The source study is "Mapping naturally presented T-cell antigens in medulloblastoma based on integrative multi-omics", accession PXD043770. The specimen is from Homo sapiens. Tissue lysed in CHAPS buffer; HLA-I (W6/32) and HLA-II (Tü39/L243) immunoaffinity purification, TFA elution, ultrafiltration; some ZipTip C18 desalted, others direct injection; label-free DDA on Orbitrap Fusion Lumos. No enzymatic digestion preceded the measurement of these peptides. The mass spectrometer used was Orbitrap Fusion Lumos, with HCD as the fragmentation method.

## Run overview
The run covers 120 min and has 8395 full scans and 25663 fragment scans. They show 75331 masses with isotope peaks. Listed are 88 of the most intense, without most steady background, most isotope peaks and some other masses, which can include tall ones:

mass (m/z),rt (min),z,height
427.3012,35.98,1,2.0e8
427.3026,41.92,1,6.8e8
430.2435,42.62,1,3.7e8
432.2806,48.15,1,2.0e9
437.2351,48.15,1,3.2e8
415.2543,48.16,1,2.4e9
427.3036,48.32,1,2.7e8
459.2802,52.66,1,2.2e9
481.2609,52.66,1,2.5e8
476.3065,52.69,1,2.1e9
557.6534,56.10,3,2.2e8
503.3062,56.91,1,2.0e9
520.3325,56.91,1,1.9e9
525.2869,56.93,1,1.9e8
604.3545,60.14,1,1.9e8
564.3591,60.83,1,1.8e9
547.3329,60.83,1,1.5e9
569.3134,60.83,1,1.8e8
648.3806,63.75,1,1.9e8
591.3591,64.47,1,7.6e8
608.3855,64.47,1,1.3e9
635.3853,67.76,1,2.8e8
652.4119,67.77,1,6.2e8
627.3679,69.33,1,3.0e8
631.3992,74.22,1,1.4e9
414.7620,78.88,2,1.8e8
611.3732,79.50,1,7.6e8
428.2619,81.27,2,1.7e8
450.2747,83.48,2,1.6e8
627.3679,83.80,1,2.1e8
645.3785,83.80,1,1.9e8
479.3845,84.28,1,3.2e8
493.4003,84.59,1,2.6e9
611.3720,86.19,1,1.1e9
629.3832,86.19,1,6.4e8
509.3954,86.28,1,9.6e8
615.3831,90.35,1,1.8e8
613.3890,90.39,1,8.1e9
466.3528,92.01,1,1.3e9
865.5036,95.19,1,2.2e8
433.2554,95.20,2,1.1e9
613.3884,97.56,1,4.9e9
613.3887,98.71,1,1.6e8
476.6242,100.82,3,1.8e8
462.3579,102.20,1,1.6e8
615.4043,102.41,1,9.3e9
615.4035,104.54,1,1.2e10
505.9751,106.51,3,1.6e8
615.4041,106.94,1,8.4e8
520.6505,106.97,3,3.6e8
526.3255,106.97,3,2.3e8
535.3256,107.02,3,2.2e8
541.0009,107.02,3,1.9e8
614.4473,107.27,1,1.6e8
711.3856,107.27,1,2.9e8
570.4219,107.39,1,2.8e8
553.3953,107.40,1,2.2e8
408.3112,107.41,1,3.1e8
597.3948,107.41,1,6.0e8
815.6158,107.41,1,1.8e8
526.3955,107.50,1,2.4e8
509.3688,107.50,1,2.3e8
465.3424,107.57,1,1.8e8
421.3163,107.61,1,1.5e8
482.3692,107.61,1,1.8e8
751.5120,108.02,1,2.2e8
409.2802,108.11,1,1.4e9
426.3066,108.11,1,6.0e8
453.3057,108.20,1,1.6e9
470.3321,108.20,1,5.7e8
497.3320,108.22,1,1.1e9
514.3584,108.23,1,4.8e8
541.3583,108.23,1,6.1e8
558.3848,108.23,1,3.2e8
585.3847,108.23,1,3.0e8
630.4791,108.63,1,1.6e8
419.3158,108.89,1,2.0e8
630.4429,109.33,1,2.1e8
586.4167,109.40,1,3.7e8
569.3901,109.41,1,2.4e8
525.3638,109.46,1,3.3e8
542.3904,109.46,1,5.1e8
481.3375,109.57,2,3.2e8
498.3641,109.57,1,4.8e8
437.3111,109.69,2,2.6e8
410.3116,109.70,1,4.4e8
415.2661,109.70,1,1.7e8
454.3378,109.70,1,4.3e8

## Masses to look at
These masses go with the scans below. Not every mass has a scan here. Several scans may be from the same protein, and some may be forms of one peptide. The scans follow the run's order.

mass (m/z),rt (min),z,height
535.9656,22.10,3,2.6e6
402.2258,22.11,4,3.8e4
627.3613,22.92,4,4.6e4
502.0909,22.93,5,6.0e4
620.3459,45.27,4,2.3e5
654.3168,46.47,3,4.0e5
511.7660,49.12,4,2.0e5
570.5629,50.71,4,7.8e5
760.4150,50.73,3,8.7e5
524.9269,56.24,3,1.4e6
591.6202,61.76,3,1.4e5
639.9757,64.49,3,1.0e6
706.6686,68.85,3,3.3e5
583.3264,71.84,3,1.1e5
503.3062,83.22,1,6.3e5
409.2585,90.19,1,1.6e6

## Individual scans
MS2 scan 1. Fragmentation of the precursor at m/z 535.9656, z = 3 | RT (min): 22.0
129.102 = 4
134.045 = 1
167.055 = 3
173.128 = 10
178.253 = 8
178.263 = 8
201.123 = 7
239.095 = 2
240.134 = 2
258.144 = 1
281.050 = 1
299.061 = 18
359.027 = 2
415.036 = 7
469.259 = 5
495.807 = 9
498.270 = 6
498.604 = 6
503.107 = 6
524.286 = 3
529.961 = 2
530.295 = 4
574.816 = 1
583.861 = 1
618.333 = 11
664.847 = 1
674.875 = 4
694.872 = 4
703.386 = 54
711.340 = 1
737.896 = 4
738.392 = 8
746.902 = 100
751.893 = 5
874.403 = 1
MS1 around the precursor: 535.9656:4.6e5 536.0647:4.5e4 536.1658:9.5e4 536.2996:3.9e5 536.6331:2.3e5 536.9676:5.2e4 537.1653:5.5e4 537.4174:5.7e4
Identified fragments: 574.816 y10²⁺ | 618.333 y11²⁺ +S | 674.875 y12²⁺ +L | 703.386 y13²⁺ +G | 469.259 y13³⁺ | 746.902 y14²⁺ +S | 498.270 y14³⁺ | 201.123 b2 +LS | 258.144 b3 +G | 694.872 y13-NH3²⁺ | 737.896 y14-H2O²⁺ | 738.392 y14-NH3²⁺ | 240.134 b3-H2O | 173.128 a2 | 529.961 parent-H2O³⁺ | 530.295 parent-NH3³⁺ | 498.604 y14³⁺+i
ID: LSGLSFKRNRKEGGG
Conf.: fairly high, 90%
Could also be: n/a
Source protein: MARCKS-related protein (MARCKSL1, P49006)

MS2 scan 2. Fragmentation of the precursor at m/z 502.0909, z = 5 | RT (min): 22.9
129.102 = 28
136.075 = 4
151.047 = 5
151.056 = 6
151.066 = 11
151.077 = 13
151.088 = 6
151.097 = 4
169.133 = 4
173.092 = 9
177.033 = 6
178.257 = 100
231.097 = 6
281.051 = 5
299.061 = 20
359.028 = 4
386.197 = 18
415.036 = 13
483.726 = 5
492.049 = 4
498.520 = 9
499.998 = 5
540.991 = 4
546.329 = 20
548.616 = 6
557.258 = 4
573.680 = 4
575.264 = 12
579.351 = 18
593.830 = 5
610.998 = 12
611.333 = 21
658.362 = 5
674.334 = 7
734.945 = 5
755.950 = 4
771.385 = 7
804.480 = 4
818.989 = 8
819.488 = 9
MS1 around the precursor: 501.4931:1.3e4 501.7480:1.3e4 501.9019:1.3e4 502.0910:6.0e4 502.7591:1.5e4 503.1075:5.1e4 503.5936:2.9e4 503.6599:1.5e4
Identified fragments: 231.097 y2 +PD | 575.264 y5 +ESK | 674.334 y6 +V | 771.385 y7 +P | 386.197 y7²⁺ | 734.945 b13²⁺ | 818.989 b15²⁺ +PA | 546.329 b15³⁺ | 579.351 b16³⁺ +V | 557.258 y5-H2O | 819.488 b15²⁺+i
ID: KPGDKKKEKKSLTPAVPVESKPD
Conf.: fairly high, 90%
Could also be: n/a
Source protein: Calpastatin (CAST, P20810)

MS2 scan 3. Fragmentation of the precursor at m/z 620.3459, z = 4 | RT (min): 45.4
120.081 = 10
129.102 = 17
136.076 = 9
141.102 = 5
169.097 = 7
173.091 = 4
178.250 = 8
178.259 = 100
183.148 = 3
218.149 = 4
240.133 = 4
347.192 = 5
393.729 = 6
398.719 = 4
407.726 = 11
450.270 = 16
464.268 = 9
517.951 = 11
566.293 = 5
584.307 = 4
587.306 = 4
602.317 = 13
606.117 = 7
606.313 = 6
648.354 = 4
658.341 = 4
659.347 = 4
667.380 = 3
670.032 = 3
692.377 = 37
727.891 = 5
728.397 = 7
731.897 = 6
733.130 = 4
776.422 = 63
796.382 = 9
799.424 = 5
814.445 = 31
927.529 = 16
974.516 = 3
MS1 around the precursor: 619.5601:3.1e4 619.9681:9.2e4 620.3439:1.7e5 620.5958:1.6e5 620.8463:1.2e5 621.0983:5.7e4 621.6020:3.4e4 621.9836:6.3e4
Identified fragments: 218.149 y2 +KA | 347.192 y3 +E | 658.341 y6 +PVD | 974.516 y9 +KTS | 587.306 y11²⁺ +QA | 692.377 y13²⁺ +PI | 727.891 y14²⁺ +A | 776.422 y15²⁺ +P | 517.951 y15³⁺ | 667.380 b6 | 814.445 b7 +F | 407.726 b7²⁺ | 927.529 b8 +I | 464.268 b8²⁺ | 398.719 b7-H2O²⁺ | 141.102 int(PA-CO) | 169.097 int(PA) | 120.081 imm(F) | 728.397 y14²⁺+i
ID: KPKDPTFIPAPIQAKTSPVDEKA
Conf.: fairly high, 90%
Could also be: n/a
Source protein: Angiotensinogen (AGT, P01019)

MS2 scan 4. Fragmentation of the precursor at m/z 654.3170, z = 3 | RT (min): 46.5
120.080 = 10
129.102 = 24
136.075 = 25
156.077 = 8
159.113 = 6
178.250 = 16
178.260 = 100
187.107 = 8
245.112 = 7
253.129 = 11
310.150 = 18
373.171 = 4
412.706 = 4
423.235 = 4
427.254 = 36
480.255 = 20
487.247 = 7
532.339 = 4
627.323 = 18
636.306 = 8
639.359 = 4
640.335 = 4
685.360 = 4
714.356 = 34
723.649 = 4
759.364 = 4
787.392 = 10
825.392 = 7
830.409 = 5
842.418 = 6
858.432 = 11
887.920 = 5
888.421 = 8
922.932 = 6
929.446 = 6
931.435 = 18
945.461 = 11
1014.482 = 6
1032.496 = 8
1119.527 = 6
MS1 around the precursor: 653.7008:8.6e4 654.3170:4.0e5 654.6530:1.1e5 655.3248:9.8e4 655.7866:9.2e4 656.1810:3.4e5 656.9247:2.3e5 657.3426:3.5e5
Identified fragments: 156.077 y1 +H | 253.129 y2 +P | 310.150 y3 +G | 423.235 y4 +L | 480.255 y5 +G | 627.323 y6 +F | 714.356 y7 +S | 842.418 y8 +Q | 929.446 y9 +S | 830.409 y16²⁺ | 887.920 y17²⁺ +D | 931.435 y18²⁺ +S | 187.107 b2 +VS | 787.392 b7 | 858.432 b8 +A | 945.461 b9 +S | 1032.496 b10 +S | 1119.527 b11 +S | 825.392 y8-NH3 | 412.706 y8-H2O²⁺ | 922.932 y18-NH3²⁺ | 640.335 b6-H2O | 1014.482 b10-H2O | 159.113 a2 | 120.080 imm(F) | 888.421 y17²⁺+i
ID: VSDSRLEASSSQSFGLGPH
Conf.: high, 99%
Could also be: n/a
Source protein: Probable carboxypeptidase X1 (CPXM1, Q96SM3)

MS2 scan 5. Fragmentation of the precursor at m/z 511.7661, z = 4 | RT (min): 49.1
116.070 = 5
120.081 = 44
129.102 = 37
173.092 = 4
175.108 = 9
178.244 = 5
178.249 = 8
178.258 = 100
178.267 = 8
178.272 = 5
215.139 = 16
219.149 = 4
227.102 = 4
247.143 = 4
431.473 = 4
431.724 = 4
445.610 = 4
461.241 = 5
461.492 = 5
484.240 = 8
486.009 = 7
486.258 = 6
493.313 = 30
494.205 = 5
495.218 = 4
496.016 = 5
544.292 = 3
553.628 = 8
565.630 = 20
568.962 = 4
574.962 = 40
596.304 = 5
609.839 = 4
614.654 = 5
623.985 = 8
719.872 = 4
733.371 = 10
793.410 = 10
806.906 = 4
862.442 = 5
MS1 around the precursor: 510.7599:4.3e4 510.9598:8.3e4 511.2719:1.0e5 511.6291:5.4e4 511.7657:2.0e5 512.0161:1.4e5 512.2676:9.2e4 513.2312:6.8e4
Identified fragments: 175.108 y2 +VG | 596.304 y15³⁺ | 484.240 b4 | 793.410 b13²⁺ | 574.962 b14³⁺ +H | 623.985 b15³⁺ +F | 486.258 int(LKED) | 120.081 imm(F)
ID: (+42.01)-SKPELKEDKM(+15.99)LEVHFVG
Conf.: fairly high, 90%
Could also be: n/a
Source protein: Origin recognition complex subunit 2 (ORC2, Q13416)

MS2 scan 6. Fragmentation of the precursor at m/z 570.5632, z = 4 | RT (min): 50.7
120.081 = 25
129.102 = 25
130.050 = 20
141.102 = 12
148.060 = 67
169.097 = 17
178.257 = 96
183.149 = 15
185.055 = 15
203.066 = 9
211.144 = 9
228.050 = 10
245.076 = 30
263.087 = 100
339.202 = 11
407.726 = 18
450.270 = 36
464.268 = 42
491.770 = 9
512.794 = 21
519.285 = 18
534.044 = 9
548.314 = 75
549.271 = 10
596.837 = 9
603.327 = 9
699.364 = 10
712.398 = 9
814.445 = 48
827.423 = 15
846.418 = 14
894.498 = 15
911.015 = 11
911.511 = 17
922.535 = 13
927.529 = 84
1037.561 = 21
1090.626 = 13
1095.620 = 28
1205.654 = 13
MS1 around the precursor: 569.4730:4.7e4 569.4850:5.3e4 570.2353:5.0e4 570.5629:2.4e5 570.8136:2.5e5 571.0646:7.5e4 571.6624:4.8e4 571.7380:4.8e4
Compared with scan 3, the neutral mass is about 199.13 Da lighter. The peaks in common include scan 3's b7, b7²⁺, b8 and b8²⁺. Moved by the same mass: that scan's y3 to 148.060 (y1 here).
Identified fragments: 148.060 y1 +E | 263.087 y2 +D | 846.418 y8 | 814.445 b7 | 407.726 b7²⁺ | 927.529 b8 +I | 464.268 b8²⁺ | 512.794 b9²⁺ +P | 1095.620 b10 +A | 548.314 b10²⁺ | 596.837 b11²⁺ +P | 911.015 b17²⁺ | 130.050 y1-H2O | 245.076 y2-H2O | 141.102 int(PA-CO) | 169.097 int(PA) | 183.149 int(IP-CO) | 211.144 int(IP) | 339.202 int(PIQ) | 120.081 imm(F) | 911.511 b17²⁺+i
ID: KPKDPTFIPAPIQAKTSPVDE
Conf.: fairly high, 90%
Could also be: n/a
Source protein: Angiotensinogen (AGT, P01019)

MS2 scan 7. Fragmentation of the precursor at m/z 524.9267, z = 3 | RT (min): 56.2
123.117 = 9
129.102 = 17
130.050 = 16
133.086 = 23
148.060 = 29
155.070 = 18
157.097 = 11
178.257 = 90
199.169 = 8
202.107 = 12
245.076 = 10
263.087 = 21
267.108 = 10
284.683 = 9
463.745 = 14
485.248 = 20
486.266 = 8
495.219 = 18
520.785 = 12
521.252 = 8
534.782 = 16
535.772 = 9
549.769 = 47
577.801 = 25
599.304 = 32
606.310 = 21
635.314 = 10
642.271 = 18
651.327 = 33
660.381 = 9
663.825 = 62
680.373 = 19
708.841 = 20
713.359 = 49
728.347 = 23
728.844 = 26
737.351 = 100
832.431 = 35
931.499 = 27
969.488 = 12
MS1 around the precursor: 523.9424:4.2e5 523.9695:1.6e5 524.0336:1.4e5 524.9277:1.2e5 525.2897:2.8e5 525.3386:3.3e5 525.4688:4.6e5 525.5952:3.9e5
Identified fragments: 148.060 y1 +E | 263.087 y2 +D | 642.271 y5 +HEL | 651.327 y10²⁺ | 708.841 y11²⁺ +D | 737.351 y12²⁺ +G | 157.097 b2 +VG | 832.431 b7 | 931.499 b8 +V | 534.782 b9²⁺ +H | 599.304 b10²⁺ +E | 713.359 b12²⁺ +LD | 130.050 y1-H2O | 245.076 y2-H2O | 728.347 y12-H2O²⁺ | 728.844 y12-NH3²⁺ | 129.102 a2 | 267.108 int(HE) | 495.219 int(HELD)
ID: VGDYRQLVHELDE
Conf.: high, 99%
Could also be: n/a
Source protein: Proteasome activator complex subunit 1 (PSME1, Q06323)

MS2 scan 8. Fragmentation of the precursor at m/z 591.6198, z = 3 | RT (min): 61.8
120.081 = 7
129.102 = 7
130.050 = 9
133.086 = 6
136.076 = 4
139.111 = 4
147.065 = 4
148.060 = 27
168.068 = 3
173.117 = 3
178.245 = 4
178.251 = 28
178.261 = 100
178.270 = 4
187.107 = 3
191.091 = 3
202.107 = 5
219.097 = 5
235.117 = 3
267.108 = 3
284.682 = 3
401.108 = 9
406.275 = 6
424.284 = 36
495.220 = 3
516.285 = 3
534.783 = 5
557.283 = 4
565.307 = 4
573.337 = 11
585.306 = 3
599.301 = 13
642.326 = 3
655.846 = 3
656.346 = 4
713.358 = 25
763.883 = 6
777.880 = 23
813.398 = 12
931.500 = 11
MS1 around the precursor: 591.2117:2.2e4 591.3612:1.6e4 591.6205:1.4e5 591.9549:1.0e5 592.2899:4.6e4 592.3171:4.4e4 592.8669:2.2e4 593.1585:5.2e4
Relative to scan 7, this peptide measures about 200.08 Da heavier. Recurring here: that scan's b8, b9²⁺, b10²⁺, b12²⁺ and y1.
Identified fragments: 148.060 y1 +E | 219.097 y2 +A | 931.500 b8 | 534.783 b9²⁺ +H | 599.301 b10²⁺ +E | 655.846 b11²⁺ +L | 713.358 b12²⁺ +D | 777.880 b13²⁺ +E | 813.398 b14²⁺ +A | 130.050 y1-H2O | 129.102 a2 | 495.220 int(HELD) | 136.076 imm(Y) | 656.346 b11²⁺+i
ID: VGDYRQLVHELDEAE
Conf.: high, 99%
Could also be: n/a
Source protein: Proteasome activator complex subunit 1 (PSME1, Q06323)

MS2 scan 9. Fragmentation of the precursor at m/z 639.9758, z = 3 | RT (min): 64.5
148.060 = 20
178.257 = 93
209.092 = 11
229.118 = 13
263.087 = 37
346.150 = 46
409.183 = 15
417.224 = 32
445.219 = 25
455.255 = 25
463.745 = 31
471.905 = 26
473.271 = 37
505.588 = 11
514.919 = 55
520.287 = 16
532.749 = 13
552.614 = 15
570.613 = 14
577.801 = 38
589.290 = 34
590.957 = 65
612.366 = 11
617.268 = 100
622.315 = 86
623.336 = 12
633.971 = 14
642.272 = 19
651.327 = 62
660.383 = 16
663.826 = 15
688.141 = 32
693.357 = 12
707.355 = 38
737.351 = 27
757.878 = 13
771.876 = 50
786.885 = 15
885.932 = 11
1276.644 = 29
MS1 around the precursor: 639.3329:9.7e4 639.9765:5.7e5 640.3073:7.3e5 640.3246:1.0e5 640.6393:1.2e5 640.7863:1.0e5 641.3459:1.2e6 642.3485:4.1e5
Relative to scan 7, this peptide measures about 345.15 Da heavier. Recurring here: scan 7's y1, y2, y5, y10²⁺ and y12²⁺. Shifted by that mass, divided by the ion's charge: that scan's b8 to 1276.644 (b11 here), b9²⁺ to 707.355 (b12²⁺ here), b10²⁺ to 771.876 (b13²⁺ here), b12²⁺ to 885.932 (b15²⁺ here).
Identified fragments: 148.060 y1 +E | 263.087 y2 +D | 642.272 y5 +HEL | 651.327 y10²⁺ | 737.351 y12²⁺ +GD | 786.885 y13²⁺ +V | 570.613 y14³⁺ +H | 209.092 b2 +(-17.03)-QP | 346.150 b3 +H | 445.219 b4 +V | 617.268 b6 +GD | 532.749 b9²⁺ +YRQ | 589.290 b10²⁺ +L | 1276.644 b11 +V | 707.355 b12²⁺ +H | 771.876 b13²⁺ +E | 885.932 b15²⁺ +LD | 417.224 a4 | 633.971 parent-H2O³⁺ | 229.118 int(LD) | 409.183 int(HVGD)
ID: (-17.03)-QPHVGDYRQLVHELDE
Conf.: high, 99%
Could also be: n/a
Source protein: Proteasome activator complex subunit 1 (PSME1, Q06323)

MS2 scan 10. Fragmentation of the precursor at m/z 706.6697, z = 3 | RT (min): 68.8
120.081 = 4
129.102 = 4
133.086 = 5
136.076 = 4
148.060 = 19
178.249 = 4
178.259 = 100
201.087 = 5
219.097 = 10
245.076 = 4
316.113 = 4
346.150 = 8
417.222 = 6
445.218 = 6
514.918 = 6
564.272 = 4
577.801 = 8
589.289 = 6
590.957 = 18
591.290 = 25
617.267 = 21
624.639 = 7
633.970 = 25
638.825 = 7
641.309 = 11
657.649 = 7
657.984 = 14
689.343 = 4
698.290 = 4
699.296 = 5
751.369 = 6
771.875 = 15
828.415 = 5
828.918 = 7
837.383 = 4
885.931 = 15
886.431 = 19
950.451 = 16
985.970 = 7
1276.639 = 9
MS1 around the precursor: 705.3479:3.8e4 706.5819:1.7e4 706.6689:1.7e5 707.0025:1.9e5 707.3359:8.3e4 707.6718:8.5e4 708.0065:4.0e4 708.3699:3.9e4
Against scan 9, the neutral mass is about 200.08 Da heavier. The peaks in common include scan 9's b3, b4, b6, b10²⁺, b11, b13²⁺, b15²⁺ and y1. Moved by the same mass, divided by the ion's charge: scan 9's y10²⁺ to 751.369 (y12²⁺ here), y12²⁺ to 837.383 (y14²⁺ here).
Identified fragments: 148.060 y1 +E | 219.097 y2 +A | 751.369 y12²⁺ | 837.383 y14²⁺ +GD | 346.150 b3 +(-17.03)-QPH | 445.218 b4 +V | 617.267 b6 +GD | 589.289 b10²⁺ | 1276.639 b11 +V | 638.825 b11²⁺ | 771.875 b13²⁺ +HE | 828.415 b14²⁺ +L | 885.931 b15²⁺ +D | 950.451 b16²⁺ +E | 985.970 b17²⁺ +A | 201.087 y2-H2O | 417.222 a4 | 316.113 int(DEA) | 136.076 imm(Y) | 828.918 b14²⁺+i | 886.431 b15²⁺+i
ID: (-17.03)-QPHVGDYRQLVHELDEAE
Conf.: high, 99%
Could also be: n/a
Source protein: Proteasome activator complex subunit 1 (PSME1, Q06323)

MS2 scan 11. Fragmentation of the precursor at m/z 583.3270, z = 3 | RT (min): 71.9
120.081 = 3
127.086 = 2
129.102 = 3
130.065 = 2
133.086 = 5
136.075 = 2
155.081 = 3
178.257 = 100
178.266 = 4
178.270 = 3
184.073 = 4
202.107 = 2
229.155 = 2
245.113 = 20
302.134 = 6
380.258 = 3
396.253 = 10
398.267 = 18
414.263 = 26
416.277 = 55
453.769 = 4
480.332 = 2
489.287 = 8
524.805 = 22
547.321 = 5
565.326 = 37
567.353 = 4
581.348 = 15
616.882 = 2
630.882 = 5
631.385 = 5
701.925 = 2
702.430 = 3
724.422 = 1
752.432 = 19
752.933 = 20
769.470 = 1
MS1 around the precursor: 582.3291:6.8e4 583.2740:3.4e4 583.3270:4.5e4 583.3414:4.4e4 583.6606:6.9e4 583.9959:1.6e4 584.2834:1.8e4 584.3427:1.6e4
Identified fragments: 245.113 y2 +PE | 302.134 y3 +G | 769.470 b7 | 453.769 b8²⁺ +H | 489.287 b9²⁺ +A | 524.805 b10²⁺ +A | 581.348 b11²⁺ +L | 630.882 b12²⁺ +V | 752.432 b14²⁺ +WG | 120.081 imm(F) | 631.385 b12²⁺+i | 752.933 b14²⁺+i
ID: GLVRFPVHAALVWGPE
Conf.: high, 99%
Could also be: n/a
Source protein: Stromelysin-3 (MMP11, P24347)

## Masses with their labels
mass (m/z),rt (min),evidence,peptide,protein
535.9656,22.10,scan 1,LSGLSFKRNRKEGGG,MARCKSL1
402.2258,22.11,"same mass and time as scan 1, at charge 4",LSGLSFKRNRKEGGG,MARCKSL1
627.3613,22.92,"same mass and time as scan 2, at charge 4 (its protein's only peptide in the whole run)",KPGDKKKEKKSLTPAVPVESKPD,CAST (rests on one peptide)
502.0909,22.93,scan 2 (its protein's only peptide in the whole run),KPGDKKKEKKSLTPAVPVESKPD,CAST (rests on one peptide)
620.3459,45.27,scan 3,KPKDPTFIPAPIQAKTSPVDEKA,AGT
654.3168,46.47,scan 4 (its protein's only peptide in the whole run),VSDSRLEASSSQSFGLGPH,CPXM1 (rests on one peptide)
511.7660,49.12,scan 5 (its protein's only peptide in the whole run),(+42.01)-SKPELKEDKM(+15.99)LEVHFVG,ORC2 (rests on one peptide)
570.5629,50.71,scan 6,KPKDPTFIPAPIQAKTSPVDE,AGT
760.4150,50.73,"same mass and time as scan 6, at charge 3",KPKDPTFIPAPIQAKTSPVDE,AGT
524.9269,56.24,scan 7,VGDYRQLVHELDE,PSME1
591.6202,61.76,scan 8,VGDYRQLVHELDEAE,PSME1
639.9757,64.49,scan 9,(-17.03)-QPHVGDYRQLVHELDE,PSME1
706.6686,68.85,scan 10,(-17.03)-QPHVGDYRQLVHELDEAE,PSME1
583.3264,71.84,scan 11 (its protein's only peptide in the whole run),GLVRFPVHAALVWGPE,MMP11 (rests on one peptide)
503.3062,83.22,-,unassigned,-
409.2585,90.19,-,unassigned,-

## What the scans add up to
- Scans 3 and 6: 2 peptides of Angiotensinogen (AGT, P01019). These scans cover residues 52-74 of its 476 residues.
- Scans 7, 8, 9 and 10: 4 peptides of Proteasome activator complex subunit 1 (PSME1, Q06323). These scans cover residues 191-208 of its 249 residues.